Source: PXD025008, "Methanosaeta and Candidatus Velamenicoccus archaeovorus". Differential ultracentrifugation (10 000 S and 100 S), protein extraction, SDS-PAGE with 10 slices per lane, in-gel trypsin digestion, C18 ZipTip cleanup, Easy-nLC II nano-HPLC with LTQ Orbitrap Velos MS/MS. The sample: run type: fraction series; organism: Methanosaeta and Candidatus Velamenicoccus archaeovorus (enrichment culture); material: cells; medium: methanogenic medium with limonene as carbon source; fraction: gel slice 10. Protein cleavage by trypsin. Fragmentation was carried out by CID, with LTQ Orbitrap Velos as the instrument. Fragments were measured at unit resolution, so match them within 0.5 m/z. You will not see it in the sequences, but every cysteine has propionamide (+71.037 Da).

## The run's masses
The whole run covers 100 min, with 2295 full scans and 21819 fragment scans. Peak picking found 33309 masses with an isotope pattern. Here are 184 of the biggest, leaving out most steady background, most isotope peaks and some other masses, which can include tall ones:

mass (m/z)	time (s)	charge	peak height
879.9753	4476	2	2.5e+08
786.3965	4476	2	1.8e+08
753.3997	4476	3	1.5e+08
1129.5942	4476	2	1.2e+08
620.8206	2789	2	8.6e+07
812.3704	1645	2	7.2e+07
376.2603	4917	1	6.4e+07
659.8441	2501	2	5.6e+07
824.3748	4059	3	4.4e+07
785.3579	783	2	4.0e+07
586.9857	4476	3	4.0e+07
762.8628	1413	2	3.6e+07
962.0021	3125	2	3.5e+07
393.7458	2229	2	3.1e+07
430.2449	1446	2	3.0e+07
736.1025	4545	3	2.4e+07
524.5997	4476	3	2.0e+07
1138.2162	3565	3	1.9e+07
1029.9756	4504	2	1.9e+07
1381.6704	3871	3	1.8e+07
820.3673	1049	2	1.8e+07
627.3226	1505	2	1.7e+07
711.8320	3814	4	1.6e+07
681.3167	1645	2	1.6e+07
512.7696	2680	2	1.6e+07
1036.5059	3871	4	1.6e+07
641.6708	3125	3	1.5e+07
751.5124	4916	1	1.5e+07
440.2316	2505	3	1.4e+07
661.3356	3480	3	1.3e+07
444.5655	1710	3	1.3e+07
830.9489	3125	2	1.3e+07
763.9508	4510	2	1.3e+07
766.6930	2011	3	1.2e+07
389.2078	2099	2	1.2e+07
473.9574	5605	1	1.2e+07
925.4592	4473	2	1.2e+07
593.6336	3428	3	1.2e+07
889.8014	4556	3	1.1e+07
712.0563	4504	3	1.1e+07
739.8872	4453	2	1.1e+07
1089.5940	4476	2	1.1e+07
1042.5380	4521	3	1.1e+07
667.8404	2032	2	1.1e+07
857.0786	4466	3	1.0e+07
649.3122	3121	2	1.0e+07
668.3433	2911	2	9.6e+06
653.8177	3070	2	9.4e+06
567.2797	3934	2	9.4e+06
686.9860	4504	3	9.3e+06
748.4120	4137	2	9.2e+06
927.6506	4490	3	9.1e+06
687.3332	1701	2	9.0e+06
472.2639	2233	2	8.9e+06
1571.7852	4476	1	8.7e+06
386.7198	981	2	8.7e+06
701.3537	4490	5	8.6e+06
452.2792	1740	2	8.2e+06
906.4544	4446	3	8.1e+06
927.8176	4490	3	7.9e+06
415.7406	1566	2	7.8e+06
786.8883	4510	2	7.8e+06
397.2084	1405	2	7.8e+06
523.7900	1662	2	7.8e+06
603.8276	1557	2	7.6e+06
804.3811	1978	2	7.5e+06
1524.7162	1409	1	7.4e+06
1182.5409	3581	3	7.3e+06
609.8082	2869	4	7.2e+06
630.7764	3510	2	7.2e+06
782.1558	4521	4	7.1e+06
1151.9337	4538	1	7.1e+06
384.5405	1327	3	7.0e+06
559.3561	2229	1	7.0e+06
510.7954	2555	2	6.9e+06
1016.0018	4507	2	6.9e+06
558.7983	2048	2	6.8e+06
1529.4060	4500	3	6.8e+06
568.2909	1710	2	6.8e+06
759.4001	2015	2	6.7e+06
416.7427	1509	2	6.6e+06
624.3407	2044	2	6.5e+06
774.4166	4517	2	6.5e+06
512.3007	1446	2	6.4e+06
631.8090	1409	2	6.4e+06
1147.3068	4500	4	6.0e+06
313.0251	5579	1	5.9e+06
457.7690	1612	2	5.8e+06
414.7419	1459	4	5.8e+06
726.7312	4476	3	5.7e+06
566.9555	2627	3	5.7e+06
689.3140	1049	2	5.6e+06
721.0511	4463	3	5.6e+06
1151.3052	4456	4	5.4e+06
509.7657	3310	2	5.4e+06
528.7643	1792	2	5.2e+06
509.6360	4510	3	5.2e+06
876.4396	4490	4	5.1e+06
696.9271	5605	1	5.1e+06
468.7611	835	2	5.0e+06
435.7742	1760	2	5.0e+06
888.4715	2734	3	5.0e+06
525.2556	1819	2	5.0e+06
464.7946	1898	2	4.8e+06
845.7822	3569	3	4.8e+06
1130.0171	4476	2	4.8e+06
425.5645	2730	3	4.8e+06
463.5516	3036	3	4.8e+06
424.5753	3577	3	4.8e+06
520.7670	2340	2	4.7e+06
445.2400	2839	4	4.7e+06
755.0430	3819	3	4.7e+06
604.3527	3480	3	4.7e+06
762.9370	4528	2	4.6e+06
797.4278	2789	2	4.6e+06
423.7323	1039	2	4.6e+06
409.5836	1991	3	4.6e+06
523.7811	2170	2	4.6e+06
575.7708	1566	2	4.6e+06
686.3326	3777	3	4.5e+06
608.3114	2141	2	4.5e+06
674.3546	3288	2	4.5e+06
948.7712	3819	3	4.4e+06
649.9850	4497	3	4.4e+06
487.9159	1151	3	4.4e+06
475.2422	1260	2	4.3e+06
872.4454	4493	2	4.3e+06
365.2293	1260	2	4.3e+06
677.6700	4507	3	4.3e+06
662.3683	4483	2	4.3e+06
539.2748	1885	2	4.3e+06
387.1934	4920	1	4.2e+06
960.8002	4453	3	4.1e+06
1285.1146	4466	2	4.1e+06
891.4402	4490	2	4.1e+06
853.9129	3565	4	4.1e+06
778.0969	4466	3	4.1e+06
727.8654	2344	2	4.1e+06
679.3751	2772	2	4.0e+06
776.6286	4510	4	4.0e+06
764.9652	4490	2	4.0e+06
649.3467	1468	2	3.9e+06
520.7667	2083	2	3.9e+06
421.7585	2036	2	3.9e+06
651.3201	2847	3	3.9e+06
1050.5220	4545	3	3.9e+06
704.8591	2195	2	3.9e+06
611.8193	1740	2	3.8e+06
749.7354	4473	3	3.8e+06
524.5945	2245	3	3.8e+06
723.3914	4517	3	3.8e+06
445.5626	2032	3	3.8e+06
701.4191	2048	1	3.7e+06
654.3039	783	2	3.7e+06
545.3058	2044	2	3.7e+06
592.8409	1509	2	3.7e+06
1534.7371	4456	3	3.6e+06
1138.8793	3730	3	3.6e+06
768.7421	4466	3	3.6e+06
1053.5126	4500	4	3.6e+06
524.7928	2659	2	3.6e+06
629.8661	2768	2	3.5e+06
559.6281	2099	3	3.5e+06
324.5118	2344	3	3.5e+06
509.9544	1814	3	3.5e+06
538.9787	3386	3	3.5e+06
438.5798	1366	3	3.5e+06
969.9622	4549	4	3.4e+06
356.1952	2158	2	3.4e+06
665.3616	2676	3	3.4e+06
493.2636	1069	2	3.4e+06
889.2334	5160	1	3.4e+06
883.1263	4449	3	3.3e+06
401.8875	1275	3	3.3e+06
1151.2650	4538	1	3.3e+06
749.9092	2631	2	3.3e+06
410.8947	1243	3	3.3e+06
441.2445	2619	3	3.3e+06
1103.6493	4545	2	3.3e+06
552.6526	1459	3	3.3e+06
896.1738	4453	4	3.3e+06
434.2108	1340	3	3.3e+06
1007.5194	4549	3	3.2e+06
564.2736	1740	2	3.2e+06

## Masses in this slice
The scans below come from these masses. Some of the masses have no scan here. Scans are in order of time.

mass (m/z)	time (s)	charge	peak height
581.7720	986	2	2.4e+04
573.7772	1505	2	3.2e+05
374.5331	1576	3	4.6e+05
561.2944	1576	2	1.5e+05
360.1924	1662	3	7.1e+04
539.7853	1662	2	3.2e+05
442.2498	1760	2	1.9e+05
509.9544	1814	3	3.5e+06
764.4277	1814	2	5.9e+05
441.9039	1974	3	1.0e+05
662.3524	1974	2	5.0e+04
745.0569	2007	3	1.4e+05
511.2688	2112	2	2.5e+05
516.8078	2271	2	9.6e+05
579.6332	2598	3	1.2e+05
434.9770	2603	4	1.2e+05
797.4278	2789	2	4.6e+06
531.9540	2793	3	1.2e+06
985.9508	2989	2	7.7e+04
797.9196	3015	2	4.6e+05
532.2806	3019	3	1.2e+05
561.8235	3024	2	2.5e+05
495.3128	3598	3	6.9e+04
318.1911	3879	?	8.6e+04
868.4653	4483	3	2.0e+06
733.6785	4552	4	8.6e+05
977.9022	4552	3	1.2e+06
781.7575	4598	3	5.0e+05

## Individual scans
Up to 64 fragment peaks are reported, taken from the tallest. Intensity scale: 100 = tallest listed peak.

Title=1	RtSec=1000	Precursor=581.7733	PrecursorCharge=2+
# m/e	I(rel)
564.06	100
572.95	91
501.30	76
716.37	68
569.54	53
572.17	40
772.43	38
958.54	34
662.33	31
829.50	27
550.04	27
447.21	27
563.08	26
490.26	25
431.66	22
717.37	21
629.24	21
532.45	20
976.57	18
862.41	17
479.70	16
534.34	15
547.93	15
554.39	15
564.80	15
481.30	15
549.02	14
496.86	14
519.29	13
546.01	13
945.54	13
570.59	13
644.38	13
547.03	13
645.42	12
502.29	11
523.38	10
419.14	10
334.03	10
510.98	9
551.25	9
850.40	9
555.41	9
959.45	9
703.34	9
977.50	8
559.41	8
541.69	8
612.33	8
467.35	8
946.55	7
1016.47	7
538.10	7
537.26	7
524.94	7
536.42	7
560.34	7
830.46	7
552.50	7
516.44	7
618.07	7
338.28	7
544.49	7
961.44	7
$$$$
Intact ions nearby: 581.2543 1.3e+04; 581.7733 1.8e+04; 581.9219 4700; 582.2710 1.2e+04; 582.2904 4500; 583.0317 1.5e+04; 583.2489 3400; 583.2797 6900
Annotation: b3 = 334.03, a4 = 419.14, b4 = 447.21, y5 = 501.30, y5 13C = 502.29, b5 = 534.34, prec-H2O^2+ = 572.95, y6-NH3 = 612.33, y6 = 629.24, b6-H2O = 644.38, b6 = 662.33, y7 = 716.37, y7 13C = 717.37, y8 = 829.50, y8 13C = 830.46, b9 = 945.54, b9 13C = 946.55, y9 = 958.54, y9 13C = 959.45, b10 = 1016.47
Peptide call: GM(ox)ELSQPDAAK - very high, 99%

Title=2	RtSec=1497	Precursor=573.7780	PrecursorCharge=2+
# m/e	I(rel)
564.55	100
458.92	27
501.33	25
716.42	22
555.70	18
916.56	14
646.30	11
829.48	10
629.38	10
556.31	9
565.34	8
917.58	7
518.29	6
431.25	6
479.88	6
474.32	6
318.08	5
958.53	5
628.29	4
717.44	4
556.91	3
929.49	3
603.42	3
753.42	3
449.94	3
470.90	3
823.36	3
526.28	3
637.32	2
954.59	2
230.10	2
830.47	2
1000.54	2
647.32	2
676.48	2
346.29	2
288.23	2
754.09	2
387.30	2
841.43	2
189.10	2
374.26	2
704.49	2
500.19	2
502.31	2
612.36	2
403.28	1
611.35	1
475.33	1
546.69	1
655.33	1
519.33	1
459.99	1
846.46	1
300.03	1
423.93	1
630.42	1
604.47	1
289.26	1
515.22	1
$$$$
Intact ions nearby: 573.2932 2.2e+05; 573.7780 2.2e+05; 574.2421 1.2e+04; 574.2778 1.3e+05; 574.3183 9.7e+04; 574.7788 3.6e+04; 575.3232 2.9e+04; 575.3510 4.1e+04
Compared with scan 1, the neutral mass is about 15.99 Da lighter. Shared peaks include scan 1's y5, y6, y7, y8 and y9. Moved by the same mass: that scan's b3 to 318.08, b4 to 431.25, b5 to 518.29, b6 to 646.30, b9 to 929.49.
Annotation: b3 = 318.08, b4 = 431.25, y9^2+ = 479.88, y5 = 501.33, y5 13C = 502.31, b5 = 518.29, b5 13C = 519.33, prec-H2O^2+ = 564.55, b6-H2O = 628.29, y6 = 629.38, y6 13C = 630.42, b6 = 646.30, b6 13C = 647.32, y7 = 716.42, y7 13C = 717.44, y8 = 829.48, b9 = 929.49, y9 = 958.53, b10 = 1000.54
Peptide call: GMELSQPDAAK - very high, 99%

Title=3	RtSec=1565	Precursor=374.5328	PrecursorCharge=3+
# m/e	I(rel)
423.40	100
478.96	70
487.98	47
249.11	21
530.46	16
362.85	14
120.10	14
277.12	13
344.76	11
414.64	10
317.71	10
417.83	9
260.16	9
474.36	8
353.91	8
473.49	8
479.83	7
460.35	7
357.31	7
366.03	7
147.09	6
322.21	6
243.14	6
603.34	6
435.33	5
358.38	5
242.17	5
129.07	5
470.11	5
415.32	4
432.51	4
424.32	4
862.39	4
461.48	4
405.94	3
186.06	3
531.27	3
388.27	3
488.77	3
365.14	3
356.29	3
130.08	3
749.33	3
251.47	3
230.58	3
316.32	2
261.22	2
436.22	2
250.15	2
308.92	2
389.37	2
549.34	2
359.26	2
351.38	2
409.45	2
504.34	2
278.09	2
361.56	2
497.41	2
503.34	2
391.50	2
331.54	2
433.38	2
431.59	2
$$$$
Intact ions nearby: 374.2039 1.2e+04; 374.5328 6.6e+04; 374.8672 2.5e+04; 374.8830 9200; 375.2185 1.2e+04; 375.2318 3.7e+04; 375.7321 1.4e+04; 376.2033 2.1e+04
Annotation: F immonium = 120.10, y1-H2O = 129.07, y1 = 147.09, y2-H2O = 242.17, y2-NH3 = 243.14, a2 = 249.11, y2 = 260.16, b2 = 277.12, b5^2+ = 317.71, y7-NH3^2+ or y7-H2O^2+ = 414.64, y7^2+ = 423.40, y8^2+ = 487.98, y5 = 603.34, b6 = 749.33, b7 = 862.39
Peptide call: FENKDDILK - very high, 99%

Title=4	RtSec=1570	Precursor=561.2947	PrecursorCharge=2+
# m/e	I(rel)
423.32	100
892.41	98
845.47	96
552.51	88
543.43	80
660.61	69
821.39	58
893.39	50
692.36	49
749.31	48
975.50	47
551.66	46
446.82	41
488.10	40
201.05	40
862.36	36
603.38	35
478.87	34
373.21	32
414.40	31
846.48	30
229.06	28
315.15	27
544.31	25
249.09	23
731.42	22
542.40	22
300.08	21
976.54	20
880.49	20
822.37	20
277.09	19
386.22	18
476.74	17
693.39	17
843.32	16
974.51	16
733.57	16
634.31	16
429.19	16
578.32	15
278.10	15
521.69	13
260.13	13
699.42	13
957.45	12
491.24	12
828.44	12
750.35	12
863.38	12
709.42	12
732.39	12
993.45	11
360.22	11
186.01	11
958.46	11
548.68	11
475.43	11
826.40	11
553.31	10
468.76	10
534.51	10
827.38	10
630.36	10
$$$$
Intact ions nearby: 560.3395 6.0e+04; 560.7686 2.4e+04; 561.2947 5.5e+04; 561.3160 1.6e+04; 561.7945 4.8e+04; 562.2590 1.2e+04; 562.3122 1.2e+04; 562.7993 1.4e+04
The same neutral mass as scan 3, at another charge and at about the same time. The peaks in common include that scan's b2, b6, b7, y5 and y7^2+.
Annotation: a2 = 249.09, b2 = 277.09, y3 = 373.21, y7^2+ = 423.32, a4 = 491.24, prec-H2O^2+ = 552.51, y5 = 603.38, b5 = 634.31, y6 = 731.42, y6 13C = 732.39, b6 = 749.31, b6 13C = 750.35, y7-NH3 = 828.44, y7 = 845.47, y7 13C = 846.48, b7 = 862.36, b7 13C = 863.38, b8-H2O or y8-NH3 = 957.45, y8 = 974.51, b8 = 975.50, b8 13C = 976.54
Peptide call: FENKDDILK - very high, 99%

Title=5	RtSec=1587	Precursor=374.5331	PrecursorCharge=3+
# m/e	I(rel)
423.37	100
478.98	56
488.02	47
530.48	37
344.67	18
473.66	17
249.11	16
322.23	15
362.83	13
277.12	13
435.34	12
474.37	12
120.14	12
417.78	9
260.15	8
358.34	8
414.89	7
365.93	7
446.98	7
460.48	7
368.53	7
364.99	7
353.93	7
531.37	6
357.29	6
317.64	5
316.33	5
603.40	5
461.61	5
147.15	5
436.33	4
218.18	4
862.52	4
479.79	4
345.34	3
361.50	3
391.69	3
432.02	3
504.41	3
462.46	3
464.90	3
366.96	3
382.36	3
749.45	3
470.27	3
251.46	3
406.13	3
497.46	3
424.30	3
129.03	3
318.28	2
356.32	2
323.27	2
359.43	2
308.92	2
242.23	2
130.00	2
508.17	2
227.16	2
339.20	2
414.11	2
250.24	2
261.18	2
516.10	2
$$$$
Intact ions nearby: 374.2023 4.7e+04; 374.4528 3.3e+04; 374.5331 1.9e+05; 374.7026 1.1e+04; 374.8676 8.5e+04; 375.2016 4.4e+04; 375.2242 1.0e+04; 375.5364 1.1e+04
The same precursor as scan 3 and at about the same time. Shared peaks include scan 3's b2, b5^2+, b6, b7, y1, y5 and y7^2+.
Annotation: F immonium = 120.14, y1-H2O = 129.03, y1 = 147.15, a2 = 249.11, y2 or b4^2+ = 260.15, b2 = 277.12, b5^2+ = 317.64, y7^2+ = 423.37, y8-H2O^2+ or b8-H2O^2+ = 478.98, y8^2+ or b8^2+ = 488.02, y5 = 603.40, b6 = 749.45, b7 = 862.52
Peptide call: FENKDDILK - very high, 99%

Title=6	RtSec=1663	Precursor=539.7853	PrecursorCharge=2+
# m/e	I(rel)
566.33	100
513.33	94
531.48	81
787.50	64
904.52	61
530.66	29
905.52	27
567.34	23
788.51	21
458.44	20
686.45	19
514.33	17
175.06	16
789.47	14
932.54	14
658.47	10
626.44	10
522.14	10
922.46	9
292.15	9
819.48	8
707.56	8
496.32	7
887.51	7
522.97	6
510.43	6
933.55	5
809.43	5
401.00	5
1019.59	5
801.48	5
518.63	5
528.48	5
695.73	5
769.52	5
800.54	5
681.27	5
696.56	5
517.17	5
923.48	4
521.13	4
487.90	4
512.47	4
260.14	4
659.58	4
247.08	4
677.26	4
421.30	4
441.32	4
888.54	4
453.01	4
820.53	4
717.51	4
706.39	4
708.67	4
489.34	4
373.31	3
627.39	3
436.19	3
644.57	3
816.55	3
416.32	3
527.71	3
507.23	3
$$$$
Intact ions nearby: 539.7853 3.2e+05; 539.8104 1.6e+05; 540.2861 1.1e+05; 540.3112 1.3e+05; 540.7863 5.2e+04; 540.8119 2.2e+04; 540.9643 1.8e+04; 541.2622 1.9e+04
Annotation: y1 = 175.06, y3-NH3 = 436.19, b4-NH3 = 496.32, b4 = 513.33, b4 13C = 514.33, prec-H2O^2+ = 530.66, y4 = 566.33, y4 13C = 567.34, b5 = 626.44, b5 13C = 627.39, y5 = 681.27, b6 = 789.47, y6 = 809.43, b7-NH3 = 887.51, b7-NH3 13C = 888.54, b7 = 904.52, y7 = 922.46, y7 13C = 923.48
Peptide call: RIQDLYDR - very high, 99%

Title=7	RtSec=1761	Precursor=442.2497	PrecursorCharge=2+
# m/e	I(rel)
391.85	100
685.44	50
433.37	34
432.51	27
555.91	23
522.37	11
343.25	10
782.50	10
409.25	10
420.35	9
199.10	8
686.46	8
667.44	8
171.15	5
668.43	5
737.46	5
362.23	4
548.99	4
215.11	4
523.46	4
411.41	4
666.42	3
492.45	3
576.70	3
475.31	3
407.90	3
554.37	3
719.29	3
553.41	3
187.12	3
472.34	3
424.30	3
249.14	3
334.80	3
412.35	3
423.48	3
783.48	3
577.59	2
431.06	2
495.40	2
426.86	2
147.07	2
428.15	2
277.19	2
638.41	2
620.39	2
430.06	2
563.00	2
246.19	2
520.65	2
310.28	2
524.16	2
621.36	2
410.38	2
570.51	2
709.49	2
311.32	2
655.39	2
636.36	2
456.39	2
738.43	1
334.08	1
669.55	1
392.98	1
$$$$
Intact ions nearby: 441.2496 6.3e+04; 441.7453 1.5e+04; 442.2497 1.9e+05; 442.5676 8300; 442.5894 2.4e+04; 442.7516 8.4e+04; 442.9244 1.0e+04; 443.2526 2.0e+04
Annotation: y1 = 147.07, a2 = 171.15, b2 = 199.10, y5^2+ = 343.25, b3 = 362.23, y6^2+ = 391.85, y3 = 409.25, y3 13C = 410.38, prec-H2O^2+ = 433.37, b4 = 475.31, y4 = 522.37, y4 13C = 523.46, y5-H2O = 667.44, y5 = 685.44, y5 13C = 686.46, b6 = 737.46, b6 13C = 738.43, y6 = 782.50, y6 13C = 783.48
Peptide call: TPYIYVK - very high, 99%

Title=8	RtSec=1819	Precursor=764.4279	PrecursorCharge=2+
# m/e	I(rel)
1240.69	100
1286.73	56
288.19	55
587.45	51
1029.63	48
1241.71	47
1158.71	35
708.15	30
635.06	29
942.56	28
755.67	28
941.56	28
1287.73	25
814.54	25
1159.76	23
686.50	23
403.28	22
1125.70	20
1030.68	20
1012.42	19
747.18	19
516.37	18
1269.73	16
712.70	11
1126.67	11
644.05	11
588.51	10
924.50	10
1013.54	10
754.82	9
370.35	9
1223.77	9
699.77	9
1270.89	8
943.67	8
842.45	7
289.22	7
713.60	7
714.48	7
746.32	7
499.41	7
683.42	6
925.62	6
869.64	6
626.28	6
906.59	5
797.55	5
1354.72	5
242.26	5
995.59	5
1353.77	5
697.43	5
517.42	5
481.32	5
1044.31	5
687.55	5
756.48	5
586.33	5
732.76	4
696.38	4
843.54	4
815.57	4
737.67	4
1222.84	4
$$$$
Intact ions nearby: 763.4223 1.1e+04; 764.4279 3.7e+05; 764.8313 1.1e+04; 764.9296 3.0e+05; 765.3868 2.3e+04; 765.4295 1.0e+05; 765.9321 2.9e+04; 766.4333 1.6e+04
Annotation: b2 = 242.26, y2 = 288.19, b3 = 370.35, y3 = 403.28, b4-H2O = 481.32, y4 = 516.37, y4 13C = 517.42, b5 = 586.33, y5 = 587.45, y5 13C = 588.51, y11-H2O^2+ = 635.06, y11^2+ = 644.05, y6 = 686.50, y6 13C = 687.55, b6-H2O = 696.38, b6-NH3 = 697.43, y12^2+ = 708.15, b6 = 714.48, prec-H2O^2+ = 755.67, y7-NH3 = 797.55, y7 = 814.54, y7 13C = 815.57, b7 = 842.45, b7 13C = 843.54, b8-NH3 = 924.50, b8 = 941.56, y8 = 942.56, y8 13C = 943.67, b9-NH3 = 995.59, y9 = 1029.63, y9 13C = 1030.68, b10 = 1125.70, b10 13C = 1126.67, y10 = 1158.71, y10 13C = 1159.76, b11-H2O = 1222.84, b11-NH3 = 1223.77, b11 = 1240.69, b11 13C = 1241.71, y11-NH3 = 1269.73, y11-NH3 13C = 1270.89, y11 = 1286.73, y11 13C = 1287.73, b12 = 1353.77, b12 13C = 1354.72
Peptide call: LKQESQQVALDLR - very high, 99%

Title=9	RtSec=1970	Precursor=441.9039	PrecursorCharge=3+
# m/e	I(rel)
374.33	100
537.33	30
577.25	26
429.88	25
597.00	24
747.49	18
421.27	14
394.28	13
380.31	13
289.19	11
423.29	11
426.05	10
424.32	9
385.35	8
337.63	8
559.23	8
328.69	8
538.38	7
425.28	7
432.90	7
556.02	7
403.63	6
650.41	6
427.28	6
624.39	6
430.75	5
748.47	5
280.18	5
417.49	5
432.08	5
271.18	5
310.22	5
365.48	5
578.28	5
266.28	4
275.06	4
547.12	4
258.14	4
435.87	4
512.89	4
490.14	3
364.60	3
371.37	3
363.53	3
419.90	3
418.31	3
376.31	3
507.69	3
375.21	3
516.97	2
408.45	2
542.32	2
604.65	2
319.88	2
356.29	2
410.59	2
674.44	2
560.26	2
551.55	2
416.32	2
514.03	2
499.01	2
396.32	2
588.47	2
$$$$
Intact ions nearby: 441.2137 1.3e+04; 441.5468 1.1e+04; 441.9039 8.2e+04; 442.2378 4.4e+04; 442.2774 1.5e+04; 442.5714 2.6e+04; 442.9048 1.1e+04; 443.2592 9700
Annotation: b5^2+ = 289.19, y2 = 310.22, y6^2+ = 374.33, b7-H2O^2+ = 385.35, b7^2+ = 394.28, y3 = 423.29, y4 = 537.33, y4 13C = 538.38, b5 = 577.25, b5 13C = 578.28, y10^2+ = 597.00, y5 = 650.41, b6 = 674.44, y6 = 747.49, y6 13C = 748.47
Peptide call: MKETSPLNLYK - very high, 99%

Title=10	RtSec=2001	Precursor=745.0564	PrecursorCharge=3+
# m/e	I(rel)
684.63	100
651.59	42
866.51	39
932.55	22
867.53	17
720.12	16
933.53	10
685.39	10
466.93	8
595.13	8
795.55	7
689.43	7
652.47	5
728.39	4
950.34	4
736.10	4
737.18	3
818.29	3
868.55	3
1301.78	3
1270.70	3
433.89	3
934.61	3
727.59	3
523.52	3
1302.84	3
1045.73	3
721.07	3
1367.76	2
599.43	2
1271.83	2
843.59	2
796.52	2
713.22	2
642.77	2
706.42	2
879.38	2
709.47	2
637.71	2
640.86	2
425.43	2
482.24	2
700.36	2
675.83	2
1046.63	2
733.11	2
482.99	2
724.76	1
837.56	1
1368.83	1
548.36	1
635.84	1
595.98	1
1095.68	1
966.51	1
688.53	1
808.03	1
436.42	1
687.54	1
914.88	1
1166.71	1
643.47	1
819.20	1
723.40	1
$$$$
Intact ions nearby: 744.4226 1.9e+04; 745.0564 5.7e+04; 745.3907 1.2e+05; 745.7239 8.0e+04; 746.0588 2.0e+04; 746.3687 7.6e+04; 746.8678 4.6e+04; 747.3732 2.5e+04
Annotation: b8^2+ = 433.89, y10^2+ = 466.93, y11^2+ = 523.52, b11^2+ = 595.13, b5 = 599.43, b12^2+ = 651.59, y14^2+ = 684.63, y8-NH3 = 689.43, y15^2+ = 720.12, b7 = 795.55, b7 13C = 796.52, b16^2+ = 843.59, b8 = 866.51, b8 13C = 867.53, y10 = 932.55, y10 13C = 933.53, b19^2+ = 950.34, y11 = 1045.73, y11 13C = 1046.63, y13 = 1270.70, y13 13C = 1271.83, b12 = 1301.78, b12 13C = 1302.84, y14 = 1367.76, y14 13C = 1368.83
Peptide call: RQGQEPVAPPQLPESAAAASTK - very high, 99%

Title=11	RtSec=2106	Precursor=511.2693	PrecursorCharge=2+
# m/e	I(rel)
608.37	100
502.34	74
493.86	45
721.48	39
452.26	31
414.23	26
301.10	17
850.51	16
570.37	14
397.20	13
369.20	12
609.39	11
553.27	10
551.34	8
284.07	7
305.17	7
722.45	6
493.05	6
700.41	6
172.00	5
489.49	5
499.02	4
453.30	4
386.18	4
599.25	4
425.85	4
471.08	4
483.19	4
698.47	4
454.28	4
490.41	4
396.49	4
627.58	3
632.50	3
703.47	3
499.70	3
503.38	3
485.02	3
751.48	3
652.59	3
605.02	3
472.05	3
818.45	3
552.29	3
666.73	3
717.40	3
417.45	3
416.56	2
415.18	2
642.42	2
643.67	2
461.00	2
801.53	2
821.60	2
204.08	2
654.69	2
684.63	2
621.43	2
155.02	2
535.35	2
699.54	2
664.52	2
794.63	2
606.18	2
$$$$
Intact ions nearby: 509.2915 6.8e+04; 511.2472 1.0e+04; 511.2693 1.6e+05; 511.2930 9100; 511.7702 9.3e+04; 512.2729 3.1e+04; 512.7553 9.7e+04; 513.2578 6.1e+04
Annotation: b2-NH3 = 155.02, b2 = 172.00, y2 = 204.08, b3-NH3 = 284.07, b3 = 301.10, y3 = 305.17, a4 = 386.18, b4-NH3 = 397.20, b4 = 414.23, b4 13C = 415.18, y4 = 452.26, prec-H2O^2+ = 502.34, y5 = 551.34, b6-NH3 = 553.27, b6 = 570.37, y6 = 608.37, y6 13C = 609.39, b7-NH3 = 700.41, y7-H2O = 703.47, b7 = 717.40, y7 = 721.48, y7 13C = 722.45, b8 = 818.45, y8 = 850.51
Peptide call: GNEIGVFTGK - very high, 99%

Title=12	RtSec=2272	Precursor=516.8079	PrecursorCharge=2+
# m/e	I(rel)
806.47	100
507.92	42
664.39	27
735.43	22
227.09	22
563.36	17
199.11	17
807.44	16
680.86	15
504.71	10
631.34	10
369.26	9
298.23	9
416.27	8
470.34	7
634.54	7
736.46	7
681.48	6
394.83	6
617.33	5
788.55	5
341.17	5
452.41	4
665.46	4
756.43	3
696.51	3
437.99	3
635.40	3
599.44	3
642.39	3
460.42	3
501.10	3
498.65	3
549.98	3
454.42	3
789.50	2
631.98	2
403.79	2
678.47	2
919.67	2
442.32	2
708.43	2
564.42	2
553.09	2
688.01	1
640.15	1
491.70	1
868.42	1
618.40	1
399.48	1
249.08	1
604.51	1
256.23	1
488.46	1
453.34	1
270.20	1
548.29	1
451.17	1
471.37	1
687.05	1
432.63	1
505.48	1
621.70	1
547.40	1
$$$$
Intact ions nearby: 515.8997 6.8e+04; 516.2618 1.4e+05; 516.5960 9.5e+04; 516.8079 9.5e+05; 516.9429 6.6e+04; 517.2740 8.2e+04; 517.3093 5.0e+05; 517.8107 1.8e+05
Annotation: a2 = 199.11, b2 = 227.09, b3 = 298.23, b4 = 369.26, y8^2+ = 403.79, y4 = 416.27, b5-H2O = 452.41, b5-H2O 13C = 453.34, y9^2+ = 460.42, b5 = 470.34, b5 13C = 471.37, prec-H2O^2+ = 507.92, y5 = 563.36, y5 13C = 564.42, b6-H2O = 599.44, b6 = 617.33, b6 13C = 618.40, y6 = 664.39, y6 13C = 665.46, b7-H2O = 696.51, y7 = 735.43, y7 13C = 736.46, y8-H2O = 788.55, y8 = 806.47, y8 13C = 807.44
Peptide call: LLAATFPATK - very high, 99%

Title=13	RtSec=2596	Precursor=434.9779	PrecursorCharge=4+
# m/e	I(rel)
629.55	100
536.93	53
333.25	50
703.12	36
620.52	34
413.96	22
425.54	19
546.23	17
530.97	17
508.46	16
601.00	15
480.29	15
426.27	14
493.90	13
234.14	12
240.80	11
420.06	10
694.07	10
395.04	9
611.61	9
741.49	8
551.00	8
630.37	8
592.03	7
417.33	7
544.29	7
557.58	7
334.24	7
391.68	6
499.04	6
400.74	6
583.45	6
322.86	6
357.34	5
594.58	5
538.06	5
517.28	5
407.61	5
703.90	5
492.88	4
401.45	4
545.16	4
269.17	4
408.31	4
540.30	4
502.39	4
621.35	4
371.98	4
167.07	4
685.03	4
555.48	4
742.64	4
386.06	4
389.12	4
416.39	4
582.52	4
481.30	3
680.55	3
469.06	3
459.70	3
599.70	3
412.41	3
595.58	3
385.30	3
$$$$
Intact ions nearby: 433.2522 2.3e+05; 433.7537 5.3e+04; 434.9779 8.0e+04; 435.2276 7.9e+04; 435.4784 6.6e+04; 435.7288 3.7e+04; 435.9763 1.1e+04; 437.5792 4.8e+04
Annotation: y2 = 234.14, y4^2+ = 240.80, y3 = 333.25, y4 = 480.29, y13^3+ = 508.46, b14^3+ = 530.97, y14^3+ or y10-H2O^2+ = 546.23, b10^2+ = 601.00, b11-H2O^2+ or y11-NH3^2+ = 620.52, b11^2+ = 629.55, b12^2+ = 703.12, b6 = 741.49, b6 13C = 742.64
Peptide call: TLHEFIKDESGFVSK - very high, 99%

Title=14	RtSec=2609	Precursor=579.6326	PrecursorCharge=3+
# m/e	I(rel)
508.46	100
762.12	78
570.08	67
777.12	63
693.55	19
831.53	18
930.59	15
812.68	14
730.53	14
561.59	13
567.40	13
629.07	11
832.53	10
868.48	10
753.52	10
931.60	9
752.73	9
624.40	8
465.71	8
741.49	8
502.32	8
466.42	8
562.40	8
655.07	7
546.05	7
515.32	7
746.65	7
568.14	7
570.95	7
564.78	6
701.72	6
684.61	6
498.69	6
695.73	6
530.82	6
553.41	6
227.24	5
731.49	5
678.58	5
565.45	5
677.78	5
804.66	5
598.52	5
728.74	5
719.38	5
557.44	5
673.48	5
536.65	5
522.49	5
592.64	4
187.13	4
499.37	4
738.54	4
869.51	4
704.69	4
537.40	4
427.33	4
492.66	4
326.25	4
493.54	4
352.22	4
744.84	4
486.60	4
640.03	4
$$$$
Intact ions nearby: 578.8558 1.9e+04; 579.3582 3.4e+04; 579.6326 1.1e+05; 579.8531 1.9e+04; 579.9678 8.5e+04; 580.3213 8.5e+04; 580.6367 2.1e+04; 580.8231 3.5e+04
Annotation: a2 = 187.13, b3 = 352.22, y13^3+ = 508.46, y5 = 537.40, b9^2+ = 557.44, y6 = 624.40, y11^2+ = 629.07, y12^2+ = 693.55, b6 = 741.49, b13^2+ = 752.73, y7 = 753.52, y13^2+ = 762.12, y8 = 868.48
Peptide call: TLHEFIKDESGFVSK - very high, 99%

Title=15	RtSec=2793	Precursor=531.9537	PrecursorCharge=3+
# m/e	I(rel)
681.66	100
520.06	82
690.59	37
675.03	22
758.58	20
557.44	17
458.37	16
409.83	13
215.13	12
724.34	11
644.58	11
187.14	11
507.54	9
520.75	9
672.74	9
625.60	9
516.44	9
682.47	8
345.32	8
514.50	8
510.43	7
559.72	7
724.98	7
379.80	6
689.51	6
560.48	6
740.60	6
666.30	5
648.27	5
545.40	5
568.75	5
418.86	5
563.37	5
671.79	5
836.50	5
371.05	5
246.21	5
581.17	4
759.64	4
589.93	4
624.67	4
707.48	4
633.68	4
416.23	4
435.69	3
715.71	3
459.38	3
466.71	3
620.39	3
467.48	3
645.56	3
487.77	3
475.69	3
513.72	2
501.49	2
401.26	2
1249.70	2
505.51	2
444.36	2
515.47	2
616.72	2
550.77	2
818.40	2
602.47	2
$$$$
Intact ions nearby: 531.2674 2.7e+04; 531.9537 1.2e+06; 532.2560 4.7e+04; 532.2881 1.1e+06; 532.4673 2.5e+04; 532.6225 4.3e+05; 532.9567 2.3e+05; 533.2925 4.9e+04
Annotation: a2 = 187.14, b2 = 215.13, y2 = 246.21, y3 = 345.32, y7^2+ = 379.80, b8-H2O^2+ = 409.83, b4 = 416.23, b8^2+ = 418.86, y8^2+ = 444.36, y4 = 458.37, y4 13C = 459.38, b9-H2O^2+ = 466.71, y9^2+ = 487.77, y10-H2O^2+ = 507.54, y10^2+ = 516.44, b5-H2O = 545.40, y5 = 557.44, b5 = 563.37, y11^2+ = 589.93, b6 = 620.39, b12^2+ = 625.60, y6 = 644.58, y6 13C = 645.56, b13^2+ = 675.03, y13-H2O^2+ = 681.66, y13^2+ = 690.59, b7 = 707.48, b14^2+ = 724.34, y7 = 758.58, y7 13C = 759.64, b8-H2O = 818.40, b8 = 836.50, b12 = 1249.70
Peptide call: TINSFGSENSVLVVK - very high, 99%

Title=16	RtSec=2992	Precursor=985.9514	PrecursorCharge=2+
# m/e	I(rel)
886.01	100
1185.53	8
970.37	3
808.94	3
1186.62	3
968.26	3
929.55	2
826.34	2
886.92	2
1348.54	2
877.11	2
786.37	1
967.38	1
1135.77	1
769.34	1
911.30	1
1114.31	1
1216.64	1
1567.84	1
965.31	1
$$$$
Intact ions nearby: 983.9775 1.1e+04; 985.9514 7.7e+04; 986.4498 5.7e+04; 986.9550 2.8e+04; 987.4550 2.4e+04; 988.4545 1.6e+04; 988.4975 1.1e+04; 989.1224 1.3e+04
Annotation: b8 = 786.37, y14^2+ = 808.94, y7 = 826.34, y16^2+ = 886.01, y17^2+ = 929.55
Peptide call: LSPGPGNYPVYGCFEDGK - high, 90%

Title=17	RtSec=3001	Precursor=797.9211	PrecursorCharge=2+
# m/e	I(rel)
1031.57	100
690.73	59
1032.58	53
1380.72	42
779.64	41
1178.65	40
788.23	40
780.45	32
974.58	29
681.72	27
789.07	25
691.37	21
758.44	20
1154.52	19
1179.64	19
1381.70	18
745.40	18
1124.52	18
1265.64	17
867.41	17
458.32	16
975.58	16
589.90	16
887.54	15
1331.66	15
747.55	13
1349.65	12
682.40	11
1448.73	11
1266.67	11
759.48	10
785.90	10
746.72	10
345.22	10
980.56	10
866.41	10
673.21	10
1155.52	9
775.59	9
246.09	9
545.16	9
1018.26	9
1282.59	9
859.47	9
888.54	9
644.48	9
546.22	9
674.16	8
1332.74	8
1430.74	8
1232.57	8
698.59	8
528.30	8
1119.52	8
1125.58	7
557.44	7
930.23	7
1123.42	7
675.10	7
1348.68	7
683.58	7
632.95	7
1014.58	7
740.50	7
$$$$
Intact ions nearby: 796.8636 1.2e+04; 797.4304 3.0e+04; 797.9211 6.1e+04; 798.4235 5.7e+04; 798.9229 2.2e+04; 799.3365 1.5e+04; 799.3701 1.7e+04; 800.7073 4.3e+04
Relative to scan 15, this peptide measures about 0.99 Da heavier. Recurring here: that scan's y2, y3, y4, y5, y6, y7, y11^2+ and y13^2+.
Annotation: y2 = 246.09, y3 = 345.22, y4 = 458.32, y5 = 557.44, y11^2+ = 589.90, y6 = 644.48, y13^2+ = 690.73, y7-H2O = 740.50, y14^2+ = 747.55, y7 = 758.44, y7 13C = 759.48, y8 = 887.54, y8 13C = 888.54, y9 = 974.58, y9 13C = 975.58, y10-NH3 = 1014.58, y10 = 1031.57, y10 13C = 1032.58, b11-H2O = 1119.52, y11 = 1178.65, y11 13C = 1179.64, b12-H2O = 1232.57, y12 = 1265.64, y12 13C = 1266.67, b13-H2O = 1331.66, b13-H2O 13C = 1332.74, b13 = 1349.65, y13 = 1380.72, y13 13C = 1381.70, b14-H2O = 1430.74, b14 = 1448.73
Peptide call: TIN(deam)SFGSENSVLVVK - high, 90%

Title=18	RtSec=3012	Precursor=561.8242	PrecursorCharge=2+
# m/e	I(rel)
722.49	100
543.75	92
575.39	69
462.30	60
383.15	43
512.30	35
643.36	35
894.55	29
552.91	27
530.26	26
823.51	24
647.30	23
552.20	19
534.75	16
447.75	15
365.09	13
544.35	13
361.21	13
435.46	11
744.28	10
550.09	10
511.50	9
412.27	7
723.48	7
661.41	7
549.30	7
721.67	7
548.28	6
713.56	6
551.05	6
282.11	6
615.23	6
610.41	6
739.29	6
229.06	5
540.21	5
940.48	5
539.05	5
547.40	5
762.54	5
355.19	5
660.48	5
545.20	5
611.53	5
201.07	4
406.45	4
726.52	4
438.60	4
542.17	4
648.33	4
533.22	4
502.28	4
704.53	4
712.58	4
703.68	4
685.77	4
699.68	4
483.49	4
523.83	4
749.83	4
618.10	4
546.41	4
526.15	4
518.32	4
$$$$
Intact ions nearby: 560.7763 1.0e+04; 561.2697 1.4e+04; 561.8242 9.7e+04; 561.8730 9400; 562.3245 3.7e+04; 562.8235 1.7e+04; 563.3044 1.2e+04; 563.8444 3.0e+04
Annotation: a2 = 201.07, b2 = 229.06, b3-H2O = 282.11, y3 = 361.21, b4-H2O = 383.15, y7^2+ = 412.27, y8^2+ = 447.75, y4 = 462.30, b5-H2O = 530.26, b5 = 548.28, prec-H2O^2+ = 552.91, y5 = 575.39, b6-H2O = 643.36, b6 = 661.41, y6-H2O = 704.53, y6 = 722.49, y6 13C = 723.48, b7 = 762.54, y7 = 823.51, y8 = 894.55
Peptide call: EVATFITTLK - very high, 99%

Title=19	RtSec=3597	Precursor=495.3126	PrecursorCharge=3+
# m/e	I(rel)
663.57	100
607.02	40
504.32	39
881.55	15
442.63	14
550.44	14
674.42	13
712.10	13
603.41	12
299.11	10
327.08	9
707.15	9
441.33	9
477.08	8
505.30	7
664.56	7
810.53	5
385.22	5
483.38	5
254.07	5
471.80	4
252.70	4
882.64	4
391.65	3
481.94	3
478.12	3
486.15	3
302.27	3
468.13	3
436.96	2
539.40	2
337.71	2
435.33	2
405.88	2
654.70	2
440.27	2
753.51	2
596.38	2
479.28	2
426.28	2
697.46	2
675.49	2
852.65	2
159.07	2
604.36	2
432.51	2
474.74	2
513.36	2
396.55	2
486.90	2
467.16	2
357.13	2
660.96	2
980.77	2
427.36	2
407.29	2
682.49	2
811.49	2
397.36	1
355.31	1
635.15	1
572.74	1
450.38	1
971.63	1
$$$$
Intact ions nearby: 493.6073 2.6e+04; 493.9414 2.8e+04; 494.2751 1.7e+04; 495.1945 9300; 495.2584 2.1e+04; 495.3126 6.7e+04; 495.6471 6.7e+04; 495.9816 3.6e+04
Annotation: y4^2+ = 252.70, b3-H2O = 254.07, y5^2+ = 302.27, y6^2+ = 337.71, b4 = 385.22, b8^2+ = 405.88, b9^2+ = 441.33, y12^3+ = 442.63, b10-H2O^2+ = 481.94, y4 = 504.32, y4 13C = 505.30, b11^2+ = 539.40, y10^2+ = 550.44, y5 = 603.41, y5 13C = 604.36, y11^2+ = 607.02, y12^2+ = 663.57, y6 = 674.42, y6 13C = 675.49, b7 = 697.46, y13^2+ = 707.15, b8 = 810.53, b8 13C = 811.49, b9 = 881.55, b9 13C = 882.64, y9 = 971.63
Peptide call: ASLLKPSLAVPFLK - very high, 99%

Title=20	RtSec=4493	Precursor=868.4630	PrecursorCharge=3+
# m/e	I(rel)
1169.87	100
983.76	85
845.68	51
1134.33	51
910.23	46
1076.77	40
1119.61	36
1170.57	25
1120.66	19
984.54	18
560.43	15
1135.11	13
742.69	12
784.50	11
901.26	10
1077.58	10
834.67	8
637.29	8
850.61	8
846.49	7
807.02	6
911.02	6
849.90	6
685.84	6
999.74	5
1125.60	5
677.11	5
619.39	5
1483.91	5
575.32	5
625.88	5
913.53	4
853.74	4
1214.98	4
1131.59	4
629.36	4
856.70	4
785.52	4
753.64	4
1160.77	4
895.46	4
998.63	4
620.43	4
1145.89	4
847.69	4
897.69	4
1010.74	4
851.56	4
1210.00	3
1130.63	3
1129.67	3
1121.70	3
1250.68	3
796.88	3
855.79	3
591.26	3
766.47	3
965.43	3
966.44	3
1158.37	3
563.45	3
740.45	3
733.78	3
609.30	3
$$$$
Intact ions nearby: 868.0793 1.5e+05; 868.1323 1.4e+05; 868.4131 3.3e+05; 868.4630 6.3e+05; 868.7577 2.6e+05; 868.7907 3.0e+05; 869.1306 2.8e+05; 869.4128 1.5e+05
Annotation: y10^2+ = 560.43, y11^2+ = 625.88, b12^2+ = 677.11, b13^2+ = 742.69, b7-H2O = 766.47, b7 = 784.50, b7 13C = 785.52, y7 or y22^3+ = 834.67, b8 = 897.69, y16-H2O^2+ = 901.26, y16^2+ = 910.23, y8 = 965.43, b9 = 1010.74, y10 = 1119.61, y10 13C = 1120.66, b10 = 1125.60, b21^2+ = 1158.37, y11 = 1250.68, b13 = 1483.91
Peptide call: TNKVDLILLDINMPGMNGFEVIR with an M+1 precursor - very high, 99%

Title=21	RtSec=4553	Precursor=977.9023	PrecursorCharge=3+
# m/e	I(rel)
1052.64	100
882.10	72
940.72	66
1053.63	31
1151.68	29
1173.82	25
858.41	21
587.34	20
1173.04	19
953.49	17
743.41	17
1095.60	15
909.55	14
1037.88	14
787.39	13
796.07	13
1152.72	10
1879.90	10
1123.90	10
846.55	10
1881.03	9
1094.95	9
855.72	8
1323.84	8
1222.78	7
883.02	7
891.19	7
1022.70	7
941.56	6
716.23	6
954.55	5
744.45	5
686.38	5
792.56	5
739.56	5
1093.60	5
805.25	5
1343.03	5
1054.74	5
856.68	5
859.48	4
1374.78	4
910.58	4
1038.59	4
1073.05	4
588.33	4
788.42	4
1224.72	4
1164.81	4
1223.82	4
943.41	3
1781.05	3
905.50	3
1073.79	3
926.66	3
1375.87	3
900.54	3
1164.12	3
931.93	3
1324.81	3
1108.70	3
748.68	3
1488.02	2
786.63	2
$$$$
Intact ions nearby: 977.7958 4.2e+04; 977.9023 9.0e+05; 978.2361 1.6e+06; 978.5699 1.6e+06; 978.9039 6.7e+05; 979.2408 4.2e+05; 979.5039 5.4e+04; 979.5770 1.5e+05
Annotation: y5 = 587.34, b7 = 588.33, y6 = 686.38, b9 = 716.23, b18-H2O^2+ = 739.56, y7 = 743.41, y7 13C = 744.45, b10 = 787.39, b10 13C = 788.42, b19-H2O^2+ = 796.07, b20-H2O^2+ = 846.55, b20^2+ = 855.72, b11 = 858.41, b11 13C = 859.48, b21-H2O^2+ = 882.10, b21^2+ = 891.19, b22^2+ = 940.72, b12-H2O = 953.49, b12-H2O 13C = 954.55, y21^2+ = 1037.88, b24^2+ = 1038.59, y10 = 1052.64, y10 13C = 1053.63, y22^2+ = 1073.05, b25^2+ = 1095.60, y23^2+ = 1108.70, b26^2+ = 1123.90, y11 = 1151.68, y11 13C = 1152.72, b27^2+ or y25^2+ = 1173.04, y12 = 1222.78, y12 13C = 1223.82, b15 = 1224.72, y13 = 1323.84, y13 13C = 1324.81, b21 = 1781.05
Peptide call: AFIAGAGGAAALPGVIASLTAVPVLGVPIETK - high, 90%

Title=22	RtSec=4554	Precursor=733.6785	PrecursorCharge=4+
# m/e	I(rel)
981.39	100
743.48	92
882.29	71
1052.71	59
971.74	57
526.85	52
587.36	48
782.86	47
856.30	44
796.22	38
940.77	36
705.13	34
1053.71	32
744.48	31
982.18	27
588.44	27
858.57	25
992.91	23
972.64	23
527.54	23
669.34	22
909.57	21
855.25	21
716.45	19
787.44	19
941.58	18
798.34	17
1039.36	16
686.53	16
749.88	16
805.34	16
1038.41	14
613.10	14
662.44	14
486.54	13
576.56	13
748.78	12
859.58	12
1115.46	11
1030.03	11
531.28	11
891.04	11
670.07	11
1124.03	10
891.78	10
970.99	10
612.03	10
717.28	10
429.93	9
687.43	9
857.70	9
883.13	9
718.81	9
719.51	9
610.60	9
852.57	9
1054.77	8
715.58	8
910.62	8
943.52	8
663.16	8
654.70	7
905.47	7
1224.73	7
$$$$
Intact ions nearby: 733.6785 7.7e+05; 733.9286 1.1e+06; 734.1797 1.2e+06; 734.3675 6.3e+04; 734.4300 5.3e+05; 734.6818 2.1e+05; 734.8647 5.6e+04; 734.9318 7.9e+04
The same neutral mass as scan 21, at another charge and at about the same time. The peaks in common include that scan's b15, b21^2+, b22^2+, b26^2+, y5, y6, y7 and y10.
Annotation: y10^2+ = 526.85, b6 = 531.28, y11^2+ = 576.56, y5 = 587.36, y12^2+ = 612.03, y13^2+ = 662.44, y6 = 686.53, y6 13C = 687.43, b17^2+ = 705.13, b9 = 716.45, b9 13C = 717.28, y7 = 743.48, y7 13C = 744.48, b18^2+ = 748.78, b10 = 787.44, b19-H2O^2+ = 796.22, y16^2+ = 798.34, b19^2+ = 805.34, b11 = 858.57, b11 13C = 859.58, b21-H2O^2+ = 882.29, b21^2+ = 891.04, b22^2+ = 940.77, a12 = 943.52, b12 = 971.74, b12 13C = 972.64, y20^2+ = 981.39, y10 = 1052.71, y10 13C = 1053.71, b26^2+ = 1124.03, b15 = 1224.73
Peptide call: AFIAGAGGAAALPGVIASLTAVPVLGVPIETK - very high, 99%

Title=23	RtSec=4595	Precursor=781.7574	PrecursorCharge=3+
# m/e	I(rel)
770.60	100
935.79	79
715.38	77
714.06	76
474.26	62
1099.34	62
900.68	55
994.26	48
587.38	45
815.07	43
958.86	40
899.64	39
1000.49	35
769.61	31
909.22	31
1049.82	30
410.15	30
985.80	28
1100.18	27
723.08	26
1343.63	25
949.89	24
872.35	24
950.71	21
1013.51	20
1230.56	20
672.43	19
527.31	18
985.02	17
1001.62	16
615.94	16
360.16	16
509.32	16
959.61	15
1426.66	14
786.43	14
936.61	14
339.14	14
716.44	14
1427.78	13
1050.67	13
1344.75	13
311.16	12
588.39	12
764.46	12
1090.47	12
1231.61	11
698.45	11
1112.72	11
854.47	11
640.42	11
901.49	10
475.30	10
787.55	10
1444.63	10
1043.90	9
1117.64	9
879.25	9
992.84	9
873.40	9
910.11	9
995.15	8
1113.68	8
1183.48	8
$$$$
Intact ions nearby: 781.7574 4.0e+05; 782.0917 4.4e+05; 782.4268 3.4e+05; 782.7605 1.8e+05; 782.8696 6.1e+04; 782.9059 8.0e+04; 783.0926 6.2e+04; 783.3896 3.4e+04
Annotation: b4-H2O = 339.14, y3 = 360.16, b5-H2O = 410.15, y4 = 474.26, y4 13C = 475.30, b6-H2O = 509.32, b6 = 527.31, y5 = 587.38, y5 13C = 588.39, b13^2+ = 615.94, y12-H2O^2+ = 640.42, b14^2+ = 672.43, b15-H2O^2+ = 714.06, y6 = 715.38, y6 13C = 716.44, b15^2+ = 723.08, b16-H2O^2+ = 770.60, y7 = 786.43, b17^2+ = 815.07, b9-H2O = 854.47, b9 = 872.35, b9 13C = 873.40, b18^2+ = 879.25, y8 = 899.64, y17^2+ = 909.22, b19^2+ = 935.79, y18^2+ = 958.86, y19-H2O^2+ = 985.02, b20^2+ = 992.84, y19^2+ = 994.26, y9 = 1000.49, y9 13C = 1001.62, y20^2+ = 1043.90, b21^2+ = 1049.82, b22^2+ = 1099.34, y10 = 1113.68, b12 = 1117.64, b13 = 1230.56, b13 13C = 1231.61, b14 = 1343.63, b14 13C = 1344.75, b15-H2O = 1426.66, b15-H2O 13C = 1427.78, b15 = 1444.63
Peptide call: EGAVAVDMVSSALLTIAQLNNVK - very high, 99%

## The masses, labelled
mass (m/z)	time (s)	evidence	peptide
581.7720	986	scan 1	GM(ox)ELSQPDAAK
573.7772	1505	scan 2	GMELSQPDAAK
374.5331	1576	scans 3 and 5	FENKDDILK
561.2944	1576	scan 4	FENKDDILK
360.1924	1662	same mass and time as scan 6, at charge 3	RIQDLYDR
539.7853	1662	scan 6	RIQDLYDR
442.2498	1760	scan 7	TPYIYVK
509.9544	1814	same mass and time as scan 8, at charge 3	LKQESQQVALDLR
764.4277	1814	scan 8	LKQESQQVALDLR
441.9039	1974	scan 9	MKETSPLNLYK
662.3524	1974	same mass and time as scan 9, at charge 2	MKETSPLNLYK
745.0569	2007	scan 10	RQGQEPVAPPQLPESAAAASTK
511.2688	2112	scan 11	GNEIGVFTGK
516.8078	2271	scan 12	LLAATFPATK
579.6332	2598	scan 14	TLHEFIKDESGFVSK
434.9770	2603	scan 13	TLHEFIKDESGFVSK
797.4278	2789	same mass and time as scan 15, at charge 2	TINSFGSENSVLVVK
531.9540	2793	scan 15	TINSFGSENSVLVVK
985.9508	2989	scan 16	LSPGPGNYPVYGCFEDGK
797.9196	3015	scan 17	TIN(deam)SFGSENSVLVVK
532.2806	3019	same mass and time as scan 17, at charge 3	TIN(deam)SFGSENSVLVVK
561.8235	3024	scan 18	EVATFITTLK
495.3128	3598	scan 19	ASLLKPSLAVPFLK
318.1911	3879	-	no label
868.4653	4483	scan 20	TNKVDLILLDINMPGMNGFEVIR with an M+1 precursor
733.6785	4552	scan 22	AFIAGAGGAAALPGVIASLTAVPVLGVPIETK
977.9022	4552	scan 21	AFIAGAGGAAALPGVIASLTAVPVLGVPIETK
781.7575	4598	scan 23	EGAVAVDMVSSALLTIAQLNNVK